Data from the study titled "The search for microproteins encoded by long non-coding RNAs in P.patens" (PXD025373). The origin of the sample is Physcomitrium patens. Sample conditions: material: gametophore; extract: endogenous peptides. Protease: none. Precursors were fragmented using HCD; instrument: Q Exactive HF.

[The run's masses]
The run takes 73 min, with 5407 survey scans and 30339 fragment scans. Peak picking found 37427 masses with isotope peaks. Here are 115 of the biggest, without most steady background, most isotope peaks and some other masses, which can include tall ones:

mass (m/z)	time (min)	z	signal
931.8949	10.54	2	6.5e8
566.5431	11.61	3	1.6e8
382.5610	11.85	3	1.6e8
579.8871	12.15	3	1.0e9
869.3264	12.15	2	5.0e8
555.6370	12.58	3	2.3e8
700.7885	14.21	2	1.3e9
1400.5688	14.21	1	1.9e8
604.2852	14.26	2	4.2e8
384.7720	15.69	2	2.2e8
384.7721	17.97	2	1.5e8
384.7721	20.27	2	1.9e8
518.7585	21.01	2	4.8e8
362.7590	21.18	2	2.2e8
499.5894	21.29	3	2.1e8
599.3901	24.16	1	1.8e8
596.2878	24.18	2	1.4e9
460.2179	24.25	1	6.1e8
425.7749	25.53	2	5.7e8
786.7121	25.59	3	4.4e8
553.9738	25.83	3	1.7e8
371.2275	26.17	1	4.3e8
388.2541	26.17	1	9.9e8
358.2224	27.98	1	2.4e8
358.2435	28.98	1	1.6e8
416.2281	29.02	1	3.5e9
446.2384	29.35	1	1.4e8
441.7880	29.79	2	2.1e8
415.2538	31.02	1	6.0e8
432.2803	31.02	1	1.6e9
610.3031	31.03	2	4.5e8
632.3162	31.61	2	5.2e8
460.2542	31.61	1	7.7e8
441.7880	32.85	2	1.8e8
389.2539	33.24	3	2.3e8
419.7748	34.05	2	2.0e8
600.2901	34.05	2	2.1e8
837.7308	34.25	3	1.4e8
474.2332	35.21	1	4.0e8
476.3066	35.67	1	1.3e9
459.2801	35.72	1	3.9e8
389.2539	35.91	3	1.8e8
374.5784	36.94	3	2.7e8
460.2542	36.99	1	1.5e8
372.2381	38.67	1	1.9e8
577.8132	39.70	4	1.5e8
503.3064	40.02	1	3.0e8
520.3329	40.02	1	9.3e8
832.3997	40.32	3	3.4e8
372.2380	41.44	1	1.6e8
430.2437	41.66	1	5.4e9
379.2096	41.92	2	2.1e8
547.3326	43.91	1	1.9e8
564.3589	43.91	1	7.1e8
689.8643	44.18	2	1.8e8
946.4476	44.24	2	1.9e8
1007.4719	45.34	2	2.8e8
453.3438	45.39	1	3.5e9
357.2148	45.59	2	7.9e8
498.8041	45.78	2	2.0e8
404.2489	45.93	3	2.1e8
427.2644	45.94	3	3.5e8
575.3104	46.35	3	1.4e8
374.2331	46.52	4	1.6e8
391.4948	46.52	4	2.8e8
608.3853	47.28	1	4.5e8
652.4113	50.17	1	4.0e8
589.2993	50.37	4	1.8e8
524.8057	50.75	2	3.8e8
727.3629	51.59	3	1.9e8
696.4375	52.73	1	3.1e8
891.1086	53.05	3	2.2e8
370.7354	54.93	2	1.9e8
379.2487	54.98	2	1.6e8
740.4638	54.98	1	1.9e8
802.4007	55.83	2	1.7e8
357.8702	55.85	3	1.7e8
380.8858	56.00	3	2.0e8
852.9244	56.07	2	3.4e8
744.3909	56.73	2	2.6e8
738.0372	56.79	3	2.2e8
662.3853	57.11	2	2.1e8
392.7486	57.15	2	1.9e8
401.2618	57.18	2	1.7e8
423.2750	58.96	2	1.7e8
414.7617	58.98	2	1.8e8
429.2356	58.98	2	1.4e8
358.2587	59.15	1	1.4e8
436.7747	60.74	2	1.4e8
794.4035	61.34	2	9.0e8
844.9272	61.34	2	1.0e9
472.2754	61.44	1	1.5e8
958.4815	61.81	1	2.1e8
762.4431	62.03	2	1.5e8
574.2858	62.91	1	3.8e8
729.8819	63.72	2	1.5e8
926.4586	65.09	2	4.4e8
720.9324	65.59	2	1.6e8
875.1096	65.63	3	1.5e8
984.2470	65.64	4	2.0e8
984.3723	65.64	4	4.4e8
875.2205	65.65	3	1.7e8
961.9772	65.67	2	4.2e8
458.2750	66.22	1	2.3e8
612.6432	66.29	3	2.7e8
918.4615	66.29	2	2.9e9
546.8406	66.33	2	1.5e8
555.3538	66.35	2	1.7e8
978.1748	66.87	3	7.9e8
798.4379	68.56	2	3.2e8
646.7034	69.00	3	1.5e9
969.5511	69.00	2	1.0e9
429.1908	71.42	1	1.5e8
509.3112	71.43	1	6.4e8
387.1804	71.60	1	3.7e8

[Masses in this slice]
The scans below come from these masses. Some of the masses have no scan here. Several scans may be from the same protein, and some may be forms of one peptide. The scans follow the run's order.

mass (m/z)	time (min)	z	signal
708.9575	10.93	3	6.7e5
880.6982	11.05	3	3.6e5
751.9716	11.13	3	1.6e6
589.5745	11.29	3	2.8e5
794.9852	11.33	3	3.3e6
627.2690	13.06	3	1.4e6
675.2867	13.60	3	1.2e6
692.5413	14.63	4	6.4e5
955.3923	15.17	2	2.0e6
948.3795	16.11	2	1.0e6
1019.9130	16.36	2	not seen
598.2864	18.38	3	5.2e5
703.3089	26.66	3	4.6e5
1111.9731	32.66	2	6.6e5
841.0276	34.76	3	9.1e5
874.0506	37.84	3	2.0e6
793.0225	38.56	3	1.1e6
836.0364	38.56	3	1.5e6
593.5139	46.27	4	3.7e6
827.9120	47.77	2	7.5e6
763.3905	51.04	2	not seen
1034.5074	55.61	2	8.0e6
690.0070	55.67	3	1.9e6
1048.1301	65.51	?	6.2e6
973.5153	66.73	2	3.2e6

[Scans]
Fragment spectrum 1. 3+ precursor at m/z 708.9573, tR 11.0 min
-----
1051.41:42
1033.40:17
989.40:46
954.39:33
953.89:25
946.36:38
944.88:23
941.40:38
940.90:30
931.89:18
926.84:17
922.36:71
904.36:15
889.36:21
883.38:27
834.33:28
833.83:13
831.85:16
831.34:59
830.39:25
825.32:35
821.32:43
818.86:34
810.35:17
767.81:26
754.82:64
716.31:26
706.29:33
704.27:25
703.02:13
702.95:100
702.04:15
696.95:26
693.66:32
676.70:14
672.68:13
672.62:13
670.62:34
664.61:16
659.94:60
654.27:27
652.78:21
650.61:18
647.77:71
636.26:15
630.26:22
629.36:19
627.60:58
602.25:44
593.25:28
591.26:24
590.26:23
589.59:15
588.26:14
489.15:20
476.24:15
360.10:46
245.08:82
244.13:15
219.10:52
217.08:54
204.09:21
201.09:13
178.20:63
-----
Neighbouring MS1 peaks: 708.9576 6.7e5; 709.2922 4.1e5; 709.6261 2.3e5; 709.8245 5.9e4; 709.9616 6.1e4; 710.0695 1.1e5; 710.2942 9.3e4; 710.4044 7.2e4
Identified fragments:
219.10	y2 +AE
476.24	y4 +KE
591.26	y5 +D
706.29	y6 +D
821.32	y7 +D
922.36	y8 +T
1051.41	y9 +E
590.26	y10^2+ +K
647.77	y11^2+ +D
754.82	y13^2+ +VD
818.86	y14^2+ +K
883.38	y15^2+ +E
940.90	y16^2+ +D
627.60	y16^3+
670.62	y17^3+ +E
245.08	b2 +DE
360.10	b3 +D
489.15	b4 +E
716.31	b6 +KV
831.34	b7 +D
946.36	b8 +D
602.25	b10^2+ +KE
652.78	b11^2+ +T
767.81	b13^2+ +DD
825.32	b14^2+ +D
889.36	b15^2+ +K
953.89	b16^2+ +E
989.40	b17^2+ +A
201.09	y2-H2O
904.36	y8-H2O
1033.40	y9-H2O
810.35	y14-NH3^2+
931.89	y16-H2O^2+
593.25	b10-H2O^2+
944.88	b16-H2O^2+
217.08	a2
702.95	precursor-H2O^3+
244.13	DK internal
941.40	y16^2+ isotope
954.39	b16^2+ isotope
Top hit: DEDEKVDDKETDDDKEAE
Confidence in the match: confident
Other possibilities: none
From: Endoplasmin homolog (LOC112291538, A9SVT7)

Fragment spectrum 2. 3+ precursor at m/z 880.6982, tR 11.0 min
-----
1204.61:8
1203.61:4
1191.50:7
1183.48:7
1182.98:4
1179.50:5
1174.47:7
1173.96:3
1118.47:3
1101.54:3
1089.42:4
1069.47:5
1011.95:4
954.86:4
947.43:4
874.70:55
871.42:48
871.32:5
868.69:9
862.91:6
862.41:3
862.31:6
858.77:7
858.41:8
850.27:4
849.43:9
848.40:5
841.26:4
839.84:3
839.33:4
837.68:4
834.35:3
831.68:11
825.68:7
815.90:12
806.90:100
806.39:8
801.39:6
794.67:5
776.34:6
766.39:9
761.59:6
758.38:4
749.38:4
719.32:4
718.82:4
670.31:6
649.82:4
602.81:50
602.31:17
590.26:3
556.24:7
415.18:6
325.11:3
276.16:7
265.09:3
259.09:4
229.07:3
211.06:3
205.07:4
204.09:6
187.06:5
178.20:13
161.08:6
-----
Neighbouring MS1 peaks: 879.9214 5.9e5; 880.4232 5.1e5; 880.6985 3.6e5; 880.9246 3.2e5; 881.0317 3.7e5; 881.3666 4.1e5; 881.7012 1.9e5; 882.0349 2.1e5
Identified fragments:
276.16	y2 +KE
848.40	y7
1179.50	y10 +TDD
590.26	y10^2+
718.82	y12^2+ +KE
776.34	y13^2+ +D
947.43	y16^2+ +KVD
1011.95	y17^2+ +E
1069.47	y18^2+ +D
1191.50	y20^2+ +DE
794.67	y20^3+
837.68	y21^3+ +E
259.09	b2 +EE
1089.42	b9
839.33	b14^2+
1182.98	b20^2+
1173.96	b20-H2O^2+
1174.47	b20-NH3^2+
874.70	precursor-H2O^3+
719.32	y12^2+ isotope
1183.48	b20^2+ isotope
Top hit: EEDEDEKVDDKETDDDKEAEKE
Confidence in the match: fairly confident
Other possibilities: none
From: Endoplasmin homolog (LOC112291538, A9SVT7)

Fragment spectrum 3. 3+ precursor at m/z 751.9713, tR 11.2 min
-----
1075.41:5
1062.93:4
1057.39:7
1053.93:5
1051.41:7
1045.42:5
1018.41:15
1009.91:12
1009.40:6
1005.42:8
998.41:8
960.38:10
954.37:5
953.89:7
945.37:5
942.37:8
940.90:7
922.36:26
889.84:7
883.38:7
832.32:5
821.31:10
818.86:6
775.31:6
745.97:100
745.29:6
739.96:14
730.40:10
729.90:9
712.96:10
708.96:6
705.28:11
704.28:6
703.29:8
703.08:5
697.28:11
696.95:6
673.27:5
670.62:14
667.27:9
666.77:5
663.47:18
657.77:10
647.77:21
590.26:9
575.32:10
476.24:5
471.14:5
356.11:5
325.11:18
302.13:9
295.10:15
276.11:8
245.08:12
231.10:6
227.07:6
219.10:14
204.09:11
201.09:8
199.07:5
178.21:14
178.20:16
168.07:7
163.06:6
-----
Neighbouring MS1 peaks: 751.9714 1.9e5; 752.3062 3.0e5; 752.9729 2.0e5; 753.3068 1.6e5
Compared with scan 1, the neutral mass is about 129.04 Da heavier. Shared peaks include scan 1's y8, y9, y10^2+, y11^2+, y14^2+, y15^2+, y16^2+ and y17^3+. Moved by the same mass, divided by the ion's charge: that scan's b7 to 960.38 (b8 here), b8 to 1075.41 (b9 here), b10^2+ to 666.77 (b11^2+ here), b13^2+ to 832.32 (b14^2+ here), b14^2+ to 889.84 (b15^2+ here).
Identified fragments:
219.10	y2 +AE
476.24	y4 +KE
821.31	y7 +DDD
922.36	y8 +T
1051.41	y9 +E
590.26	y10^2+ +K
647.77	y11^2+ +D
705.28	y12^2+ +D
818.86	y14^2+ +KV
883.38	y15^2+ +E
940.90	y16^2+ +D
1005.42	y17^2+ +E
670.62	y17^3+
1062.93	y18^2+ +D
708.96	y18^3+
245.08	b2 +ED
960.38	b8
1075.41	b9 +D
666.77	b11^2+ +KE
832.32	b14^2+ +TDD
889.84	b15^2+ +D
953.89	b16^2+ +K
1018.41	b17^2+ +E
1053.93	b18^2+ +A
201.09	y2-H2O
227.07	b2-H2O
356.11	b3-H2O
471.14	b4-H2O
942.37	b8-H2O
1057.39	b9-H2O
657.77	b11-H2O^2+
945.37	b16-NH3^2+
1009.40	b17-H2O^2+
745.97	precursor-H2O^3+
231.10	ET internal
1009.91	b17-H2O^2+ isotope
Top hit: EDEDEKVDDKETDDDKEAE
Confidence in the match: confident
Other possibilities: none
From: Endoplasmin homolog (LOC112291538, A9SVT7)

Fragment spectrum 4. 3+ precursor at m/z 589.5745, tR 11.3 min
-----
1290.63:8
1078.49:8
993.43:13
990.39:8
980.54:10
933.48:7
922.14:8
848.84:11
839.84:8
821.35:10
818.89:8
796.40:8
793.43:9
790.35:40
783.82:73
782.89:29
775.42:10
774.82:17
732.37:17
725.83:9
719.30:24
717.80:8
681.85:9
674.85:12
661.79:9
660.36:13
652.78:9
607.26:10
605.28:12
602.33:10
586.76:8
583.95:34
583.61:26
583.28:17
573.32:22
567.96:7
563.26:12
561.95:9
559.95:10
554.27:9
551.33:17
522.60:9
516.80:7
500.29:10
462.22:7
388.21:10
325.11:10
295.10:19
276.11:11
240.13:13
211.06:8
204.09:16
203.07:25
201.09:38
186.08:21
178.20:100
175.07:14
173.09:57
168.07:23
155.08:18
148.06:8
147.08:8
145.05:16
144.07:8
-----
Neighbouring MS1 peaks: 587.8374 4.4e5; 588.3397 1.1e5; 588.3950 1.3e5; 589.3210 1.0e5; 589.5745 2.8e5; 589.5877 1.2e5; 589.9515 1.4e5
Identified fragments:
607.26	y5
821.35	y7 +VD
1078.49	y9 +EK
661.79	y11^2+ +ED
719.30	y12^2+ +D
783.82	y13^2+ +E
201.09	b2 +AE
652.78	y11-H2O^2+
774.82	y13-H2O^2+
839.84	y14-NH3^2+
173.09	a2
Top hit: AEEDEDEKVDDKETD
Confidence in the match: fairly confident
Other possibilities: none
From: Endoplasmin homolog (LOC112291538, A9SVT7)

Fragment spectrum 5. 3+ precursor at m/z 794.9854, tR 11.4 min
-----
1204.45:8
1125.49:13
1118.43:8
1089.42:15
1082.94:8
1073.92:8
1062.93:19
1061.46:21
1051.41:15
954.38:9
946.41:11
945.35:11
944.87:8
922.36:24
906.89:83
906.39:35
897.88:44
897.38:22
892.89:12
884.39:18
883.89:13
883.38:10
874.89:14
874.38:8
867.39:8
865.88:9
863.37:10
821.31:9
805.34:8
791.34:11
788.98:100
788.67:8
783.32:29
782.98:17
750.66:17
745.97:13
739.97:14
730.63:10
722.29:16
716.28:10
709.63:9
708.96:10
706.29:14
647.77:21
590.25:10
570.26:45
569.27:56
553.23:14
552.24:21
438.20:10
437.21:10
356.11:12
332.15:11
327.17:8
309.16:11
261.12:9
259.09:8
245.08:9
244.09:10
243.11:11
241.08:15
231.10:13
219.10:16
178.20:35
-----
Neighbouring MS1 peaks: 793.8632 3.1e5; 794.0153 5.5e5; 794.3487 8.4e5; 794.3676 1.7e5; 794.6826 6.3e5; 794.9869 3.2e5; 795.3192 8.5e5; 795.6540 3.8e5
Compared with scan 3, this peptide measures about 129.04 Da heavier. Recurring here: that scan's y7, y8, y9, y10^2+, y11^2+, y15^2+, y18^2+ and y18^3+. Shifted by that mass, divided by the ion's charge: that scan's b8 to 1089.42 (b9 here), b9 to 1204.45 (b10 here), b17^2+ to 1082.94 (b18^2+ here).
Identified fragments:
219.10	y2 +AE
706.29	y6
821.31	y7 +D
922.36	y8 +T
1051.41	y9 +E
590.25	y10^2+ +K
647.77	y11^2+ +D
883.38	y15^2+
1062.93	y18^2+ +DED
708.96	y18^3+
259.09	b2 +EE
1089.42	b9
1204.45	b10 +D
1082.94	b18^2+
874.38	y15-H2O^2+
241.08	b2-H2O
356.11	b3-H2O
722.29	b12-H2O^2+
945.35	b16-H2O^2+
1073.92	b18-H2O^2+
231.10	a2
788.98	precursor-H2O^3+
874.89	y15-H2O^2+ isotope
883.89	y15^2+ isotope
884.39	y15^2+ 2nd isotope
Top hit: EEDEDEKVDDKETDDDKEAE
Confidence in the match: confident
Other possibilities: none
From: Endoplasmin homolog (LOC112291538, A9SVT7)

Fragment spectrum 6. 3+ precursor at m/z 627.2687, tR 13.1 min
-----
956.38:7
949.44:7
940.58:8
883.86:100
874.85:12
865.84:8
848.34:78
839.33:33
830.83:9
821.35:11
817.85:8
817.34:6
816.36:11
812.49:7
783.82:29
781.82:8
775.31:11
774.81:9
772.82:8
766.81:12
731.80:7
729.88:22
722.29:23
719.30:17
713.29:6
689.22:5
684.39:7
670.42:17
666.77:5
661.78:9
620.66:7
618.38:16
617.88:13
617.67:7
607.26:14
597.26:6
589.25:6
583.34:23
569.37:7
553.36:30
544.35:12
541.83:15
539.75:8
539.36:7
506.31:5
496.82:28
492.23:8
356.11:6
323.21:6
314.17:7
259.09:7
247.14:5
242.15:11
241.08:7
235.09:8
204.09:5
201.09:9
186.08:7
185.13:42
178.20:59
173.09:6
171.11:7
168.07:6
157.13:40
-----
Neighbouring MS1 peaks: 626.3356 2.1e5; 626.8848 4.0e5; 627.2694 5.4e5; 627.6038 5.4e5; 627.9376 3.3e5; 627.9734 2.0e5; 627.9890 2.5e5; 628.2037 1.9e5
Against scan 4, this peptide measures about 113.08 Da heavier. Shared peaks include scan 4's y5, y7, y11^2+, y12^2+ and y13^2+. Moved by the same mass: that scan's b2 to 314.17 (b3 here).
Identified fragments:
235.09	y2 +TD
492.23	y4 +KE
607.26	y5 +D
722.29	y6 +D
821.35	y7 +V
949.44	y8 +K
539.75	y9^2+ +E
597.26	y10^2+ +D
661.78	y11^2+ +E
719.30	y12^2+ +D
783.82	y13^2+ +E
848.34	y14^2+ +E
883.86	y15^2+ +A
185.13	b2 +IA
314.17	b3 +E
589.25	y5-H2O
774.81	y13-H2O^2+
839.33	y14-H2O^2+
874.85	y15-H2O^2+
157.13	a2
173.09	AE-CO internal
201.09	AE internal
241.08	EE-H2O internal
259.09	EE internal
775.31	y13-H2O^2+ isotope
Top hit: IAEEDEDEKVDDKETD
Confidence in the match: confident
Other possibilities: none
From: Endoplasmin homolog (LOC112291538, A9SVT7)

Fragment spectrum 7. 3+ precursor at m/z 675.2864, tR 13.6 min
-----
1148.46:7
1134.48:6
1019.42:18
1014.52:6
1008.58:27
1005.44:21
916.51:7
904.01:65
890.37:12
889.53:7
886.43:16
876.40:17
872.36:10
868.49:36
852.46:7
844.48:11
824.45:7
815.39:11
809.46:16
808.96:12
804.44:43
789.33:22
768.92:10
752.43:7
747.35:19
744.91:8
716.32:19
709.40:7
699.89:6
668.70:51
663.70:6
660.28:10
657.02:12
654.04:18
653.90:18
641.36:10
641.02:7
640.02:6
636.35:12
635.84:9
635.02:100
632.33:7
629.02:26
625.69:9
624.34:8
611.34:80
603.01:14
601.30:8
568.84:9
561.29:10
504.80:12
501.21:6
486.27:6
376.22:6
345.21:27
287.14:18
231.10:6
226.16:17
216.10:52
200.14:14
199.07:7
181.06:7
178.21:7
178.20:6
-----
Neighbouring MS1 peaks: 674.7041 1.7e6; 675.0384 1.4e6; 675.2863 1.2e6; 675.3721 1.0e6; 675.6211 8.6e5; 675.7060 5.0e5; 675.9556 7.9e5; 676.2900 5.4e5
Identified fragments:
345.21	y3 +PKT
561.29	y5 +SE
632.33	y6 +A
747.35	y7 +D
876.40	y8 +E
1005.44	y9 +E
1134.48	y10 +E
660.28	b6
789.33	b7 +E
890.37	b8 +T
1019.42	b9 +E
1148.46	b10 +E
872.36	b8-H2O
501.21	b9-H2O^2+
Top hit: KETDDAETEEEDASEPKT
Confidence in the match: confident
Other possibilities: none
From: Endoplasmin homolog (LOC112291538, A9SVT7)
Probably mixed in: SQAKADDVAKGAKKTFGKAT (3+), giving b2 216.10, b3 287.14, y4 376.22, b5 486.27, b6 601.30, y6 624.34, b7 716.32, y7 752.43, b8 815.39, b9 886.43, y10 1008.58, b10 1014.52

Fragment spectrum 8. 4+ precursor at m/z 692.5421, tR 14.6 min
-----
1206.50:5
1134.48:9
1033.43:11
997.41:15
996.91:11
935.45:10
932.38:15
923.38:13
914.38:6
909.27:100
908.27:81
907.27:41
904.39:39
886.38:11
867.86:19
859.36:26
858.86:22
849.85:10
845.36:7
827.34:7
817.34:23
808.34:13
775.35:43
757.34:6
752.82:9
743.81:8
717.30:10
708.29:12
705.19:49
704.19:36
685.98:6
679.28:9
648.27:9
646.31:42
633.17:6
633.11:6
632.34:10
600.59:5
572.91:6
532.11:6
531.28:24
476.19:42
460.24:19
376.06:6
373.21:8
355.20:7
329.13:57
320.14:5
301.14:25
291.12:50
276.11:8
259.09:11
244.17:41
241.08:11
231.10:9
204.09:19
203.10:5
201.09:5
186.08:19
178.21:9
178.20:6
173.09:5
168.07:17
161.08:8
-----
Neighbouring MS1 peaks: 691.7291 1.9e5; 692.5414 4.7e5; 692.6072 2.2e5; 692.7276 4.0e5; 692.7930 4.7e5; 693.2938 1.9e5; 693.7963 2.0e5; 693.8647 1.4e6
Identified fragments:
244.17	y2 +PK
373.21	y3 +E
460.24	y4 +S
531.28	y5 +A
646.31	y6 +D
775.35	y7 +E
904.39	y8 +E
1033.43	y9 +E
1134.48	y10 +T
201.09	b2 +EA
845.36	b7
717.30	b12^2+
752.82	b13^2+ +A
817.34	b14^2+ +E
867.86	b15^2+ +T
932.38	b16^2+ +E
996.91	b17^2+ +E
355.20	y3-H2O
757.34	y7-H2O
886.38	y8-H2O
827.34	b7-H2O
708.29	b12-H2O^2+
743.81	b13-H2O^2+
808.34	b14-H2O^2+
858.86	b15-H2O^2+
859.36	b15-NH3^2+
923.38	b16-H2O^2+
173.09	a2
997.41	b17^2+ isotope
Top hit: EAEEKEEKETDDAETEEEDASEPK
Confidence in the match: confident
Other possibilities: none
From: Endoplasmin homolog (LOC112291538, A9SVT7)

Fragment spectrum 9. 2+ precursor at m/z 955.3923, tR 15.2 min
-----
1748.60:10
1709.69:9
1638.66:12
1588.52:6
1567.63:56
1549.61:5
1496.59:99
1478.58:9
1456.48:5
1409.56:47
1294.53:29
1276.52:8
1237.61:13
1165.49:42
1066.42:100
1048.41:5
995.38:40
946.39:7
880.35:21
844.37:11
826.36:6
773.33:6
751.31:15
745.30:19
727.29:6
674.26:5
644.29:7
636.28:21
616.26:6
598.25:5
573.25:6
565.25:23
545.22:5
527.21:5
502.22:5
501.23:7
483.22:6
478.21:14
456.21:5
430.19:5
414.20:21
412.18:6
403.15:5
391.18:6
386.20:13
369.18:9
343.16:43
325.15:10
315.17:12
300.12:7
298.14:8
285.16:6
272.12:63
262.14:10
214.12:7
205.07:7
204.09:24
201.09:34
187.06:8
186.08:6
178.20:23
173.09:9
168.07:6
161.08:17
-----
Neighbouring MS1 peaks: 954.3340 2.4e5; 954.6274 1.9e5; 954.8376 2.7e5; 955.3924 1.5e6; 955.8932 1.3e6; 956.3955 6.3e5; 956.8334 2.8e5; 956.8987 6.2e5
Identified fragments:
262.14	y2 +KD
391.18	y3 +E
478.21	y4 +S
565.25	y5 +S
636.28	y6 +A
751.31	y7 +D
880.35	y8 +E
995.38	y9 +D
1066.42	y10 +A
1165.49	y11 +V
1294.53	y12 +E
1409.56	y13 +D
1496.59	y14 +S
1567.63	y15 +A
1638.66	y16 +A
1709.69	y17 +A
201.09	b2 +AE
272.12	b3 +A
343.16	b4 +A
414.20	b5 +A
501.23	b6 +S
616.26	b7 +D
745.30	b8 +E
844.37	b9 +V
1048.41	y10-H2O
1276.52	y12-H2O
1478.58	y14-H2O
1549.61	y15-H2O
325.15	b4-H2O
483.22	b6-H2O
598.25	b7-H2O
727.29	b8-H2O
826.36	b9-H2O
173.09	a2
315.17	a4
386.20	a5
946.39	precursor-H2O^2+
214.12	AAA internal
403.15	ASDE internal
Top hit: AEAAASDEVADEDASSEKD
Confidence in the match: confident
Other possibilities: none
From: Endoplasmin homolog (LOC112291538, A9SVT7)

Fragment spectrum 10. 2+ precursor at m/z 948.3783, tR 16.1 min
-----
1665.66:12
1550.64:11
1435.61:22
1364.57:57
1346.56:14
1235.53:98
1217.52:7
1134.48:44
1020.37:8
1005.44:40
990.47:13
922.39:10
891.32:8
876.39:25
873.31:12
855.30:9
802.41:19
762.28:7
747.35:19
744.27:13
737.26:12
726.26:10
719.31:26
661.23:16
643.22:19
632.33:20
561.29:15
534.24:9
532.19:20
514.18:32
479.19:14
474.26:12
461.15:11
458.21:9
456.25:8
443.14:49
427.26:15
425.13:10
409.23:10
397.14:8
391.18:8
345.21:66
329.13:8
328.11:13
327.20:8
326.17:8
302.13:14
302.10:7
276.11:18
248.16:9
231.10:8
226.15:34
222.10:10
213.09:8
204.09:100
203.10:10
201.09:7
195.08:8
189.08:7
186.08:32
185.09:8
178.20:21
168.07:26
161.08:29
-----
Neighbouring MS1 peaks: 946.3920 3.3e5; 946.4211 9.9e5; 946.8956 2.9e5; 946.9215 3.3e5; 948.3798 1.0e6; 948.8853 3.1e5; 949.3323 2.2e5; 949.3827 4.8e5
Against scan 7, the neutral mass is about 128.10 Da lighter. Shared peaks include scan 7's y3, y5, y6, y7, y8, y9 and y10. Moved by the same mass: that scan's b6 to 532.19 (b5 here), b7 to 661.23 (b6 here), b8 to 762.28 (b7 here), b9 to 891.32 (b8 here), b10 to 1020.37 (b9 here).
Identified fragments:
248.16	y2 +KT
345.21	y3 +P
474.26	y4 +E
561.29	y5 +S
632.33	y6 +A
747.35	y7 +D
876.39	y8 +E
1005.44	y9 +E
1134.48	y10 +E
1235.53	y11 +T
1364.57	y12 +E
1435.61	y13 +A
1550.64	y14 +D
1665.66	y15 +D
231.10	b2 +ET
461.15	b4 +DD
532.19	b5 +A
661.23	b6 +E
762.28	b7 +T
891.32	b8 +E
1020.37	b9 +E
327.20	y3-H2O
456.25	y4-H2O
1217.52	y11-H2O
1346.56	y12-H2O
213.09	b2-H2O
328.11	b3-H2O
443.14	b4-H2O
514.18	b5-H2O
643.22	b6-H2O
744.27	b7-H2O
873.31	b8-H2O
203.10	a2
201.09	AE internal
226.15	PK internal
302.10	DDA internal
302.13	AET internal
Top hit: ETDDAETEEEDASEPKT
Confidence in the match: confident
Other possibilities: none
From: Endoplasmin homolog (LOC112291538, A9SVT7)

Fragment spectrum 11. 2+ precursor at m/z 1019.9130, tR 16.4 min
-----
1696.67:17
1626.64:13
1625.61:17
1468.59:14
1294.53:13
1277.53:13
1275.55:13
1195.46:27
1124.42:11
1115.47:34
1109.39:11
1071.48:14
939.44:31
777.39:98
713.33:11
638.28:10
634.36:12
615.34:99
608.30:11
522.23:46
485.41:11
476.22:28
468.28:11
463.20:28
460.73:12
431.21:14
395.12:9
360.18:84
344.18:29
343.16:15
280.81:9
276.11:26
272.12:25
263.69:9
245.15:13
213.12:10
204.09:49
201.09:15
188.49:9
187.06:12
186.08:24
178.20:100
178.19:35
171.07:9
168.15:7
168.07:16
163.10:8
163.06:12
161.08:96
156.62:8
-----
Compared with scan 9, this peptide measures about 129.04 Da heavier. Shared peaks include scan 9's b2, b3 and b4. Shifted by that mass: scan 9's y9 to 1124.42 (y10 here), y10 to 1195.46 (y11 here), y11 to 1294.53 (y12 here), y15 to 1696.67 (y16 here).
Identified fragments:
1124.42	y10
1195.46	y11 +A
1294.53	y12 +V
1696.67	y16
201.09	b2 +AE
272.12	b3 +A
343.16	b4 +A
Top hit: AEAAASDEVADEDASSEKDE
Confidence in the match: fairly confident
Other possibilities: none
From: Endoplasmin homolog (LOC112291538, A9SVT7)

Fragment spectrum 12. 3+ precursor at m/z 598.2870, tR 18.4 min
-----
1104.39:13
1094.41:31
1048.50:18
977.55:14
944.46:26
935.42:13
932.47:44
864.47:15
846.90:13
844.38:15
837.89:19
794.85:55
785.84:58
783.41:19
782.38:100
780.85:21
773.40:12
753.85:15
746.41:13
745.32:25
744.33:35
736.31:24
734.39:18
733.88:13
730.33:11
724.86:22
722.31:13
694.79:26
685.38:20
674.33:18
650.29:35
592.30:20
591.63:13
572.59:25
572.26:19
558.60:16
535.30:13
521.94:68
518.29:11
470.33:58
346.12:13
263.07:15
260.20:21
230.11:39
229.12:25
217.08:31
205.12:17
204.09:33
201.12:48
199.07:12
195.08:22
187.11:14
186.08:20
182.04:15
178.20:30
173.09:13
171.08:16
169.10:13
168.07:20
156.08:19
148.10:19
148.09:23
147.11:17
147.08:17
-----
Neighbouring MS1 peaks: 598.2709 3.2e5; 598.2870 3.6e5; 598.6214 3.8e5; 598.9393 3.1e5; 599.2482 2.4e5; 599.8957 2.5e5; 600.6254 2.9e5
Identified fragments:
147.11	y1 +K
260.20	y2 +I
470.33	y4 +PI
944.46	y8
674.33	y12^2+
724.86	y13^2+ +T
782.38	y14^2+ +D
230.11	b2 +TQ
837.89	y15-NH3^2+
Top hit: TQDTSTSKDDEDPIIK
Confidence in the match: fairly confident
Other possibilities: none
From: Uncharacterized protein (LOC112284809, A0A2K1K9Z0)

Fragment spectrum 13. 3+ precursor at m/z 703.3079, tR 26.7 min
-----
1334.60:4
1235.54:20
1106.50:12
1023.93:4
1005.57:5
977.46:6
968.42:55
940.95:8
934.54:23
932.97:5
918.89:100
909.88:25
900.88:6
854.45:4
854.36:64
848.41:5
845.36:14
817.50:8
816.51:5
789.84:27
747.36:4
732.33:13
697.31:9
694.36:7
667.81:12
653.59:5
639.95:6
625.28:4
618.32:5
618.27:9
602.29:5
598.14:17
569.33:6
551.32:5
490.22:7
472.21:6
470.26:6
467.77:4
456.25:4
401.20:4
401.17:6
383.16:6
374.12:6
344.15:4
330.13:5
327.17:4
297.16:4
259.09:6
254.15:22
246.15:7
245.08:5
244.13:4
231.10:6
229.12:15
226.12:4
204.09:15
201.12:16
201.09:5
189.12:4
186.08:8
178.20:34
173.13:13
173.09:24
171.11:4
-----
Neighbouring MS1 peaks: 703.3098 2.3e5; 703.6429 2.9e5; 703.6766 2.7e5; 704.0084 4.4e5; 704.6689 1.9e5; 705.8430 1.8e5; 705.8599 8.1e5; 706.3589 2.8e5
Identified fragments:
490.22	y4
618.32	y5 +K
747.36	y6 +E
848.41	y7 +T
977.46	y8 +E
1106.50	y9 +E
1235.54	y10 +E
618.27	y10^2+
1334.60	y11 +V
667.81	y11^2+
732.33	y12^2+ +E
789.84	y13^2+ +D
854.36	y14^2+ +E
918.89	y15^2+ +E
968.42	y16^2+ +V
173.09	b2 +AT
401.20	b4 +VE
201.09	y2-H2O
845.36	y14-H2O^2+
909.88	y15-H2O^2+
254.15	b3-H2O
697.31	precursor-H2O^3+
173.13	TV-CO internal
201.12	TV internal
229.12	VE internal
231.10	ET internal
244.13	KD internal
245.08	ED internal
259.09	EE internal
344.15	DEV internal
374.12	EED internal
Top hit: ATVEEDEVEEETEKDRAE
Confidence in the match: confident
Other possibilities: none
From: Endoplasmin homolog (LOC112291538, A9SVT7)

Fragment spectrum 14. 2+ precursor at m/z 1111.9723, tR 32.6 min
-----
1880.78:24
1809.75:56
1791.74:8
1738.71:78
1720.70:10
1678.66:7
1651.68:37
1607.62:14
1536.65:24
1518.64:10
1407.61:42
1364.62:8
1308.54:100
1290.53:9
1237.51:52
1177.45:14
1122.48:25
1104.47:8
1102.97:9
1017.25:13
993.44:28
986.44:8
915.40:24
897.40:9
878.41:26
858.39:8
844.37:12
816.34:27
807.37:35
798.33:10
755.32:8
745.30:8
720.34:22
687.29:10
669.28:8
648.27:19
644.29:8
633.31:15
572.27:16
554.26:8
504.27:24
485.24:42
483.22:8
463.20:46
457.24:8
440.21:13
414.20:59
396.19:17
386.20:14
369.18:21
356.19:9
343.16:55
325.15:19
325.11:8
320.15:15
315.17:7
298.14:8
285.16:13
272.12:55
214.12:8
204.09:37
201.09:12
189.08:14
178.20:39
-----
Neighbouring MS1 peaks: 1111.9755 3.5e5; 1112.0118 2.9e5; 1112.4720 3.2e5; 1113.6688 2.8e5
Against scan 9, this peptide measures about 313.16 Da heavier. Moved by the same mass: scan 9's y5 to 878.41 (y8 here), y9 to 1308.54 (y12 here), y14 to 1809.75 (y17 here), y15 to 1880.78 (y18 here).
Identified fragments:
504.27	y4
633.31	y5 +E
720.34	y6 +S
807.37	y7 +S
878.41	y8 +A
993.44	y9 +D
1122.48	y10 +E
1237.51	y11 +D
1308.54	y12 +A
1407.61	y13 +V
1536.65	y14 +E
1651.68	y15 +D
1738.71	y16 +S
1809.75	y17 +A
1880.78	y18 +A
272.12	b3 +AAE
343.16	b4 +A
414.20	b5 +A
485.24	b6 +A
572.27	b7 +S
687.29	b8 +D
816.34	b9 +E
915.40	b10 +V
986.44	b11 +A
1104.47	y10-H2O
1290.53	y12-H2O
1518.64	y14-H2O
1720.70	y16-H2O
1791.74	y17-H2O
325.15	b4-H2O
396.19	b5-H2O
554.26	b7-H2O
669.28	b8-H2O
798.33	b9-H2O
897.40	b10-H2O
315.17	a4
386.20	a5
457.24	a6
1102.97	precursor-H2O^2+
201.09	AE internal
214.12	AAA internal
Top hit: AAEAAASDEVADEDASSEKDEL
Confidence in the match: confident
Other possibilities: none
From: Endoplasmin homolog (LOC112291538, A9SVT7)

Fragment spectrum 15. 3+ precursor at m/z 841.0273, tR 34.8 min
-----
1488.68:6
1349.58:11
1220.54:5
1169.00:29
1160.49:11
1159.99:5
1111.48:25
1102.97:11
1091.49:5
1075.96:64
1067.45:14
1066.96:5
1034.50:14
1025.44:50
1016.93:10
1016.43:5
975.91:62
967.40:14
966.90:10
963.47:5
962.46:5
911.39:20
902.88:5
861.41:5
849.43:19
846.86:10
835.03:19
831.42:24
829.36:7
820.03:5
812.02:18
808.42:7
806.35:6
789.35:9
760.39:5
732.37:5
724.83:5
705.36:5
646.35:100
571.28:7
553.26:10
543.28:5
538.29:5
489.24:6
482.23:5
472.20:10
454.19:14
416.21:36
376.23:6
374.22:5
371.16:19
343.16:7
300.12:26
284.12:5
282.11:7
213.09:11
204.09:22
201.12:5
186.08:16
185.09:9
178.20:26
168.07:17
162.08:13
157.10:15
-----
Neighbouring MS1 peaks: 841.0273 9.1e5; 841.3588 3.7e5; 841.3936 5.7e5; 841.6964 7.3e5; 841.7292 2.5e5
Identified fragments:
489.24	y4
732.37	y6 +KD
861.41	y7 +E
962.46	y8 +T
1091.49	y9 +E
1220.54	y10 +E
1349.58	y11 +E
724.83	y12^2+ +V
789.35	y13^2+ +E
846.86	y14^2+ +D
911.39	y15^2+ +E
975.91	y16^2+ +E
1025.44	y17^2+ +V
1075.96	y18^2+ +T
1111.48	y19^2+ +A
1169.00	y20^2+ +D
812.02	y21^3+ +P
185.09	b2 +SP
300.12	b3 +D
371.16	b4 +A
472.20	b5 +T
571.28	b6 +V
829.36	b8 +EE
902.88	y15-NH3^2+
966.90	y16-H2O^2+
967.40	y16-NH3^2+
1016.43	y17-H2O^2+
1066.96	y18-H2O^2+
1067.45	y18-NH3^2+
1102.97	y19-NH3^2+
1159.99	y20-H2O^2+
1160.49	y20-NH3^2+
282.11	b3-H2O
454.19	b5-H2O
553.26	b6-H2O
157.10	a2
343.16	a4
543.28	a6
835.03	precursor-H2O^3+
201.12	TV internal
213.09	PD internal
284.12	PDA internal
963.47	y8 isotope
1016.93	y17-H2O^2+ isotope
Top hit: SPDATVEEDEVEEETEKDRAEN
Confidence in the match: confident
Other possibilities: none
From: Endoplasmin homolog (LOC112291538, A9SVT7)

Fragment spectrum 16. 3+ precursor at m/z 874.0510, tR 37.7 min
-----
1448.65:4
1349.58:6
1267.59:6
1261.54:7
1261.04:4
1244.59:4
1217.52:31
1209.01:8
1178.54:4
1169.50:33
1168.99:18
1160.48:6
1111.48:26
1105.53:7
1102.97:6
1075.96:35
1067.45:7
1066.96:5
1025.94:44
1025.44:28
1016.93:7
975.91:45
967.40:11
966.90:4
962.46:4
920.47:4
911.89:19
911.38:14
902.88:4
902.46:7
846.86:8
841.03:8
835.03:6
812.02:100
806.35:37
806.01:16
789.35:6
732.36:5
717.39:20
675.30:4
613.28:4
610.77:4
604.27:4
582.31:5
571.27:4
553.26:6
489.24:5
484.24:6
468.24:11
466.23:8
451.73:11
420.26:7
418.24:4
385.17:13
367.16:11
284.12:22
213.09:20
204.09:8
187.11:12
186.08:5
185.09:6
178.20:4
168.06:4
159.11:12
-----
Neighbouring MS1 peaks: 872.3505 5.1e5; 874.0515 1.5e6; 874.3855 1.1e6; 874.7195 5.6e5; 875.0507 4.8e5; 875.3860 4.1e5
Relative to scan 15, the neutral mass is about 99.07 Da heavier. The peaks in common include that scan's y14^2+, y15^2+, y16^2+, y17^2+, y18^2+, y19^2+, y20^2+ and y21^3+. Shifted by that mass: scan 15's b5 to 571.27 (b6 here).
Identified fragments:
489.24	y4
604.27	y5 +D
732.36	y6 +K
962.46	y8 +TE
610.77	y10^2+ +EE
1349.58	y11 +E
675.30	y11^2+
1448.65	y12 +V
789.35	y13^2+ +E
846.86	y14^2+ +D
911.38	y15^2+ +E
975.91	y16^2+ +E
1025.44	y17^2+ +V
1075.96	y18^2+ +T
1111.48	y19^2+ +A
1168.99	y20^2+ +D
1217.52	y21^2+ +P
812.02	y21^3+
1261.04	y22^2+ +S
841.03	y22^3+
187.11	b2 +VS
571.27	b6
902.88	y15-NH3^2+
966.90	y16-H2O^2+
967.40	y16-NH3^2+
1016.93	y17-NH3^2+
1066.96	y18-H2O^2+
1067.45	y18-NH3^2+
1102.97	y19-NH3^2+
1160.48	y20-NH3^2+
1209.01	y21-NH3^2+
553.26	b6-H2O
159.11	a2
185.09	SP internal
213.09	PD internal
284.12	PDA internal
385.17	PDAT internal
484.24	PDATV internal
613.28	PDATVE internal
911.89	y15^2+ isotope
1025.94	y17^2+ isotope
1169.50	y20^2+ isotope
1261.54	y22^2+ isotope
Top hit: VSPDATVEEDEVEEETEKDRAEN
Confidence in the match: confident
Other possibilities: none
From: Endoplasmin homolog (LOC112291538, A9SVT7)

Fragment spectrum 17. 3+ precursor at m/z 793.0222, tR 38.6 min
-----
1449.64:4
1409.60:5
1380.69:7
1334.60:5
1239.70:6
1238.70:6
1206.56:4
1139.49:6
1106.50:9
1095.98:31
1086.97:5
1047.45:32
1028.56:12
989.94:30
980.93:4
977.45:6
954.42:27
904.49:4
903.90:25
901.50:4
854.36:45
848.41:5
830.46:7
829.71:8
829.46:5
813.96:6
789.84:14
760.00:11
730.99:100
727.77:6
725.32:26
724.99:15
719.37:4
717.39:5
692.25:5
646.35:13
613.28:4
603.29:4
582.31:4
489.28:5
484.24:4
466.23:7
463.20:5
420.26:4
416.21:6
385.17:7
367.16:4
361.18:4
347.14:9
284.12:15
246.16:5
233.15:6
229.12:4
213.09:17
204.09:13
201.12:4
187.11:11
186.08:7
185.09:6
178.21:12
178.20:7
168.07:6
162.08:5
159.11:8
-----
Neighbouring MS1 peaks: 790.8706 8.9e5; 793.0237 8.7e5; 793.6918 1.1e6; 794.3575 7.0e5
Against scan 16, the neutral mass is about 243.09 Da lighter. Recurring here: that scan's b2. Shifted by that mass: scan 16's y4 to 246.16 (y2 here), y5 to 361.18 (y3 here), y6 to 489.28 (y4 here), y8 to 719.37 (y6 here), y11 to 1106.50 (y9 here).
Identified fragments:
246.16	y2 +RA
361.18	y3 +D
489.28	y4 +K
719.37	y6 +TE
848.41	y7 +E
977.45	y8 +E
1106.50	y9 +E
603.29	y10^2+ +V
1334.60	y11 +E
1449.64	y12 +D
725.32	y12^2+
789.84	y13^2+ +E
854.36	y14^2+ +E
903.90	y15^2+ +V
954.42	y16^2+ +T
989.94	y17^2+ +A
1047.45	y18^2+ +D
1095.98	y19^2+ +P
730.99	y19^3+
1139.49	y20^2+ +S
760.00	y20^3+
187.11	b2 +VS
980.93	y17-H2O^2+
1086.97	y19-H2O^2+
159.11	a2
185.09	SP internal
201.12	TV internal
213.09	PD internal
229.12	VE internal
284.12	PDA internal
385.17	PDAT internal
484.24	PDATV internal
613.28	PDATVE internal
Top hit: VSPDATVEEDEVEEETEKDRA
Confidence in the match: confident
Other possibilities: none
From: Endoplasmin homolog (LOC112291538, A9SVT7)

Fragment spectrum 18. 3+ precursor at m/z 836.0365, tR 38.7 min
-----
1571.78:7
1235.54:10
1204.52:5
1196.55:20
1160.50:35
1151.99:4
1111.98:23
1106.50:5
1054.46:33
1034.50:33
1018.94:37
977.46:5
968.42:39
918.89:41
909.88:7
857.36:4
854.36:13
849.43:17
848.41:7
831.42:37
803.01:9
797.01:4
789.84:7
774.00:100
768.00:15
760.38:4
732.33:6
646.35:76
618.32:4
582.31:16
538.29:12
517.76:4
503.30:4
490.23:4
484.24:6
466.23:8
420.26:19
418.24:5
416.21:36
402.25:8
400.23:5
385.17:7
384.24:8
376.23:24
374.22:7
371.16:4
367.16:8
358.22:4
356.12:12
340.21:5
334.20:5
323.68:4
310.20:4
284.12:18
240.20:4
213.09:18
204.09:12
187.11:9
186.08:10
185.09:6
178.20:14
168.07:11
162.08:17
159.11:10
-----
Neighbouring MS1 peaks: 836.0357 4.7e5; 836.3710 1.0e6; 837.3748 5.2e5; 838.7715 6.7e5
Compared with scan 16, this peptide measures about 114.04 Da lighter. Shared peaks include that scan's b2. Shifted by that mass, divided by the ion's charge: scan 16's y5 to 490.23 (y4 here), y6 to 618.32 (y5 here), y8 to 848.41 (y7 here), y11 to 1235.54 (y10 here), y13^2+ to 732.33 (y12^2+ here).
Identified fragments:
490.23	y4
618.32	y5 +K
848.41	y7 +TE
977.46	y8 +E
1106.50	y9 +E
1235.54	y10 +E
732.33	y12^2+ +EV
789.84	y13^2+ +D
854.36	y14^2+ +E
918.89	y15^2+ +E
968.42	y16^2+ +V
1018.94	y17^2+ +T
1054.46	y18^2+ +A
1111.98	y19^2+ +D
1160.50	y20^2+ +P
774.00	y20^3+
803.01	y21^3+ +S
187.11	b2 +VS
909.88	y15-H2O^2+
1151.99	y20-NH3^2+
159.11	a2
284.12	PDA internal
371.16	SPDA internal
385.17	PDAT internal
400.23	KDR internal
484.24	PDATV internal
Top hit: VSPDATVEEDEVEEETEKDRAE
Confidence in the match: confident
Other possibilities: none
From: Endoplasmin homolog (LOC112291538, A9SVT7)

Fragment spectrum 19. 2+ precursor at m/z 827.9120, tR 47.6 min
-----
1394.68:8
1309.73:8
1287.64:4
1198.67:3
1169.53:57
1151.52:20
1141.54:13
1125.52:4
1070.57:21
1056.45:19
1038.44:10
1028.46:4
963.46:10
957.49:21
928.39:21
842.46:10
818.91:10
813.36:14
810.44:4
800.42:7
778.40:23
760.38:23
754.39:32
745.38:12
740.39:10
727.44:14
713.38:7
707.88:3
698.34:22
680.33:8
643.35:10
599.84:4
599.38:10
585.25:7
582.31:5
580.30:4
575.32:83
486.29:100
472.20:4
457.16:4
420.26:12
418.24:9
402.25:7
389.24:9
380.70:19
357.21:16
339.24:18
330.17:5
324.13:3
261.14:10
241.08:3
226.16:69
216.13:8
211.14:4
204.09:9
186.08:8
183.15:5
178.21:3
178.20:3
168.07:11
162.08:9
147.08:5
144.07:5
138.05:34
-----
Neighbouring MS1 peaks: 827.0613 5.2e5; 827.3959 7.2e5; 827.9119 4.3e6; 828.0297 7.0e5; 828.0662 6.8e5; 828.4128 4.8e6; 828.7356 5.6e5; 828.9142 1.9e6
Identified fragments:
261.14	y2 +LE
389.24	y3 +K
486.29	y4 +P
599.38	y5 +L
727.44	y7 +GA
842.46	y8 +D
957.49	y9 +D
1070.57	y10 +I
1198.67	y11 +K
599.84	y11^2+
643.35	y12^2+ +S
707.88	y13^2+ +E
241.08	b2 +[-17.0265]-QE
457.16	b4 +ES
585.25	b5 +K
698.34	b6 +I
813.36	b7 +D
928.39	b8 +D
1056.45	b10 +GA
1169.53	b11 +L
1394.68	b13 +PK
754.39	b14^2+ +L
680.33	b6-H2O
1038.44	b10-H2O
1151.52	b11-H2O
745.38	b14-H2O^2+
1028.46	a10
1141.54	a11
818.91	precursor-H2O^2+
183.15	LP-CO internal
211.14	LP internal
216.13	SK internal
226.16	PK internal
339.24	LPK internal
357.21	KID internal
Top hit: [-17.0265]-QEESKIDDGALPKLE
Confidence in the match: confident
Other possibilities: none
From: Endoplasmin homolog (LOC112291538, A9SVT7)

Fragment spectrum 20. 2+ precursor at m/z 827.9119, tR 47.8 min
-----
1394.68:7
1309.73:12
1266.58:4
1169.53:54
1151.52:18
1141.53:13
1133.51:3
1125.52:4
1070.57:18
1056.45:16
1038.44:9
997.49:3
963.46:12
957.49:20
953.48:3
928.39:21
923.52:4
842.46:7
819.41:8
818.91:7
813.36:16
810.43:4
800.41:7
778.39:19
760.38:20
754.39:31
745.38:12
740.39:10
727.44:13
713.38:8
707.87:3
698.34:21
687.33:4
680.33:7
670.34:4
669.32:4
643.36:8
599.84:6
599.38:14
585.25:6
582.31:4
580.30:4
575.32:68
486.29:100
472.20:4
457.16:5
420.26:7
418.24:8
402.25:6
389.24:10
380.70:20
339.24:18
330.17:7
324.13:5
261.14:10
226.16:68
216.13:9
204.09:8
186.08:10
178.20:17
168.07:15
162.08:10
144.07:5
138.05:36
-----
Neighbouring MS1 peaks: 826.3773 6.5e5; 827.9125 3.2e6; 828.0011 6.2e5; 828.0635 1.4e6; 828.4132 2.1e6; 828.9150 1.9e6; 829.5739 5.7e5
The same precursor as scan 19 and at about the same time. The peaks in common include scan 19's y5, y7, y8, y9, y10, y11^2+, y12^2+ and y13^2+.
Identified fragments:
261.14	y2 +LE
389.24	y3 +K
486.29	y4 +P
599.38	y5 +L
727.44	y7 +GA
842.46	y8 +D
957.49	y9 +D
1070.57	y10 +I
599.84	y11^2+ +K
643.36	y12^2+ +S
707.87	y13^2+ +E
457.16	b4
585.25	b5 +K
698.34	b6 +I
813.36	b7 +D
928.39	b8 +D
1056.45	b10 +GA
1169.53	b11 +L
1266.58	b12 +P
1394.68	b13 +K
754.39	b14^2+ +L
680.33	b6-H2O
1038.44	b10-H2O
1151.52	b11-H2O
745.38	b14-H2O^2+
670.34	a6
1141.53	a11
818.91	precursor-H2O^2+
216.13	SK internal
226.16	PK internal
339.24	LPK internal
819.41	precursor-H2O^2+ isotope
Top hit: [-17.0265]-QEESKIDDGALPKLE
Confidence in the match: confident
Other possibilities: none
From: Endoplasmin homolog (LOC112291538, A9SVT7)

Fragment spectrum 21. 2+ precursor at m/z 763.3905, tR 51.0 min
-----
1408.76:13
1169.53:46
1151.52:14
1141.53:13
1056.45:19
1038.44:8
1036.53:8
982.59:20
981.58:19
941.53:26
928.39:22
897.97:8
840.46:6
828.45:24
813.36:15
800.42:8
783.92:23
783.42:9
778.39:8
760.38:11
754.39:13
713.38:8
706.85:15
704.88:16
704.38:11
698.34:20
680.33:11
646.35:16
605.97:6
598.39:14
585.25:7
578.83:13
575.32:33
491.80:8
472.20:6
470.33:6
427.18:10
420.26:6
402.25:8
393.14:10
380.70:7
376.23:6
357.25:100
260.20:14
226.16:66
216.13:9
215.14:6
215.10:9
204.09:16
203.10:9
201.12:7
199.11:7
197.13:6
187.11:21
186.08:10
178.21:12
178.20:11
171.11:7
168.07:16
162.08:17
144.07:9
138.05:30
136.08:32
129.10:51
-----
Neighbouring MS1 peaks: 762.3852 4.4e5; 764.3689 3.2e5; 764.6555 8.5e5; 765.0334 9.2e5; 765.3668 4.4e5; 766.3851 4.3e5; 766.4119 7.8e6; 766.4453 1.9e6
Against scan 20, this peptide measures about 129.04 Da lighter. Recurring here: scan 20's b5, b6, b7, b8, b10 and b11. Shifted by that mass: scan 20's y3 to 260.20 (y2 here), y4 to 357.25 (y3 here), y5 to 470.33 (y4 here), y7 to 598.39 (y6 here), y9 to 828.45 (y8 here).
Identified fragments:
260.20	y2 +KL
357.25	y3 +P
470.33	y4 +L
598.39	y6 +GA
828.45	y8 +DD
941.53	y9 +I
578.83	y11^2+ +SK
585.25	b5
698.34	b6 +I
813.36	b7 +D
928.39	b8 +D
1056.45	b10 +GA
1169.53	b11 +L
680.33	b6-H2O
1038.44	b10-H2O
1151.52	b11-H2O
1141.53	a11
754.39	precursor-H2O^2+
Top hit: [-17.0265]-QEESKIDDGALPKL
Confidence in the match: confident
Other possibilities: none
From: Endoplasmin homolog (LOC112291538, A9SVT7)

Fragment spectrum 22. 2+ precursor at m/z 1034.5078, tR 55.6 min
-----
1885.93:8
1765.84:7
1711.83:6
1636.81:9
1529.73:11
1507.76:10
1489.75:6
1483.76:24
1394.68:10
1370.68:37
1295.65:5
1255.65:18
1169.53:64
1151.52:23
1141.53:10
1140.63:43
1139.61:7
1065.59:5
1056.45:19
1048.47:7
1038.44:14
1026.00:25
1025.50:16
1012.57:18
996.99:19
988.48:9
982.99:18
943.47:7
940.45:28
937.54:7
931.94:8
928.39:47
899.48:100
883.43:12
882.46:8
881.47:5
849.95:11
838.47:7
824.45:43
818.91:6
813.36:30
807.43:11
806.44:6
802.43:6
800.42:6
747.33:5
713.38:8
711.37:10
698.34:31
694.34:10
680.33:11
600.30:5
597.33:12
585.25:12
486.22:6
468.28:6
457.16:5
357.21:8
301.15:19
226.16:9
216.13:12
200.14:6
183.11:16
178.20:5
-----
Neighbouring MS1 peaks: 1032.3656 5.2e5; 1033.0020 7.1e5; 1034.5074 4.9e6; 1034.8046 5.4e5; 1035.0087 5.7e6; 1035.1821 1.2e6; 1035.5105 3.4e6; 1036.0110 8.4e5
Against scan 19, the neutral mass is about 413.19 Da heavier. Recurring here: that scan's b4, b5, b6, b7, b8, b10, b11 and b13. Moved by the same mass: scan 19's y3 to 802.43 (y7 here), y4 to 899.48 (y8 here), y5 to 1012.57 (y9 here), y7 to 1140.63 (y11 here), y8 to 1255.65 (y12 here).
Identified fragments:
802.43	y7
899.48	y8 +P
1012.57	y9 +L
1140.63	y11 +GA
1255.65	y12 +D
1370.68	y13 +D
1483.76	y14 +I
806.44	y15^2+ +K
849.95	y16^2+ +S
457.16	b4
585.25	b5 +K
698.34	b6 +I
813.36	b7 +D
928.39	b8 +D
1056.45	b10 +GA
1169.53	b11 +L
1394.68	b13 +PK
1507.76	b14 +L
1636.81	b15 +E
818.91	b15^2+
1765.84	b16 +E
883.43	b16^2+
940.45	b17^2+ +N
996.99	b18^2+ +L
881.47	y8-H2O
882.46	y8-NH3
1065.59	y10-H2O
680.33	b6-H2O
1038.44	b10-H2O
1151.52	b11-H2O
1489.75	b14-H2O
931.94	b17-NH3^2+
988.48	b18-NH3^2+
1141.53	a11
1025.50	precursor-H2O^2+
1026.00	precursor-NH3^2+
216.13	SK internal
226.16	PK internal
357.21	KID internal
468.28	PKLE internal
486.22	LEEN internal
597.33	PKLEE internal
711.37	PKLEEN internal
Top hit: [-17.0265]-QEESKIDDGALPKLEENLG
Confidence in the match: confident
Other possibilities: none
From: Endoplasmin homolog (LOC112291538, A9SVT7)

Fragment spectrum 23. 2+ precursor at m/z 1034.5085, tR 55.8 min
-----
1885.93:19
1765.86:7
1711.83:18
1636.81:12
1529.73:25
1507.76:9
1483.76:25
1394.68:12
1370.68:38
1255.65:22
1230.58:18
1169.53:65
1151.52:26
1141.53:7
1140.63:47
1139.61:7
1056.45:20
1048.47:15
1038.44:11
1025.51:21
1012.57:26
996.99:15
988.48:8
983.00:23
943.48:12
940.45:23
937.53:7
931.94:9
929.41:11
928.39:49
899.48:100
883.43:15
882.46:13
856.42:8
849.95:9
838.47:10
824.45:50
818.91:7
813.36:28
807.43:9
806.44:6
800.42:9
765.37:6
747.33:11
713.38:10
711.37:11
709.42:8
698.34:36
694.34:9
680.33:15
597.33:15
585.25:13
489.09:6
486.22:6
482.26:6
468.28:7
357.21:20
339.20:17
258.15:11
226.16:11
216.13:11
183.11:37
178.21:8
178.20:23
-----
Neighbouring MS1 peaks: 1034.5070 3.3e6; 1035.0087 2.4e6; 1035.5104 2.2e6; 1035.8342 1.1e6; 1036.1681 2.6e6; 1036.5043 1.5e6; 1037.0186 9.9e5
The same precursor as scan 22 and at about the same time. Recurring here: that scan's b18^2+, y8, y9, y11, y12, y13, y14 and y16^2+.
Identified fragments:
899.48	y8
1012.57	y9 +L
1140.63	y11 +GA
1255.65	y12 +D
1370.68	y13 +D
1483.76	y14 +I
849.95	y16^2+ +SK
585.25	b5
698.34	b6 +I
813.36	b7 +D
928.39	b8 +D
1056.45	b10 +GA
1169.53	b11 +L
1394.68	b13 +PK
1507.76	b14 +L
1636.81	b15 +E
818.91	b15^2+
1765.86	b16 +E
883.43	b16^2+
940.45	b17^2+ +N
996.99	b18^2+ +L
882.46	y8-NH3
680.33	b6-H2O
1038.44	b10-H2O
1151.52	b11-H2O
931.94	b17-NH3^2+
988.48	b18-NH3^2+
1025.51	precursor-H2O^2+
216.13	SK internal
226.16	PK internal
339.20	GALP internal
357.21	KID internal
468.28	PKLE internal
486.22	LEEN internal
597.33	PKLEE internal
711.37	PKLEEN internal
Top hit: [-17.0265]-QEESKIDDGALPKLEENLG
Confidence in the match: confident
Other possibilities: none
From: Endoplasmin homolog (LOC112291538, A9SVT7)

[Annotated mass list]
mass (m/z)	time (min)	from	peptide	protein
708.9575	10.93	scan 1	DEDEKVDDKETDDDKEAE	Endoplasmin homolog (A9SVT7)
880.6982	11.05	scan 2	EEDEDEKVDDKETDDDKEAEKE	Endoplasmin homolog (A9SVT7)
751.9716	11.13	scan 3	EDEDEKVDDKETDDDKEAE	Endoplasmin homolog (A9SVT7)
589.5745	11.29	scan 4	AEEDEDEKVDDKETD	Endoplasmin homolog (A9SVT7)
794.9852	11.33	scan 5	EEDEDEKVDDKETDDDKEAE	Endoplasmin homolog (A9SVT7)
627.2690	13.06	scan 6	IAEEDEDEKVDDKETD	Endoplasmin homolog (A9SVT7)
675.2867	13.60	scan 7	KETDDAETEEEDASEPKT	Endoplasmin homolog (A9SVT7)
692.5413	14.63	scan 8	EAEEKEEKETDDAETEEEDASEPK	Endoplasmin homolog (A9SVT7)
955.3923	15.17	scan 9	AEAAASDEVADEDASSEKD	Endoplasmin homolog (A9SVT7)
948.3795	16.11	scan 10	ETDDAETEEEDASEPKT	Endoplasmin homolog (A9SVT7)
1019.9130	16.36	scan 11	AEAAASDEVADEDASSEKDE	Endoplasmin homolog (A9SVT7)
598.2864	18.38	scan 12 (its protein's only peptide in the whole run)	TQDTSTSKDDEDPIIK	Uncharacterized protein (A0A2K1K9Z0) (rests on one peptide)
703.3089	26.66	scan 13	ATVEEDEVEEETEKDRAE	Endoplasmin homolog (A9SVT7)
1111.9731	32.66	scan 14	AAEAAASDEVADEDASSEKDEL	Endoplasmin homolog (A9SVT7)
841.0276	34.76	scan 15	SPDATVEEDEVEEETEKDRAEN	Endoplasmin homolog (A9SVT7)
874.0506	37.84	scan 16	VSPDATVEEDEVEEETEKDRAEN	Endoplasmin homolog (A9SVT7)
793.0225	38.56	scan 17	VSPDATVEEDEVEEETEKDRA	Endoplasmin homolog (A9SVT7)
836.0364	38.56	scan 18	VSPDATVEEDEVEEETEKDRAE	Endoplasmin homolog (A9SVT7)
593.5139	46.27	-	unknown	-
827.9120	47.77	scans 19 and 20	[-17.0265]-QEESKIDDGALPKLE	Endoplasmin homolog (A9SVT7)
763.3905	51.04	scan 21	[-17.0265]-QEESKIDDGALPKL	Endoplasmin homolog (A9SVT7)
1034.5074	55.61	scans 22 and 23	[-17.0265]-QEESKIDDGALPKLEENLG	Endoplasmin homolog (A9SVT7)
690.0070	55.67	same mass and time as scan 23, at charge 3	[-17.0265]-QEESKIDDGALPKLEENLG	Endoplasmin homolog (A9SVT7)
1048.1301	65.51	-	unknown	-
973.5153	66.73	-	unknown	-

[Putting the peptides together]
- Scans 1, 2, 3, 4, 5, 6, 7, 8, 9, 10, 11, 13, 14, 15, 16, 17, 18, 19, 20, 21, 22 and 23: 20 peptides of Endoplasmin homolog (LOC112291538, A9SVT7). These scans cover residues 40-58, 307-331, 484-507, 779-801 and 828-849 of its 849 residues.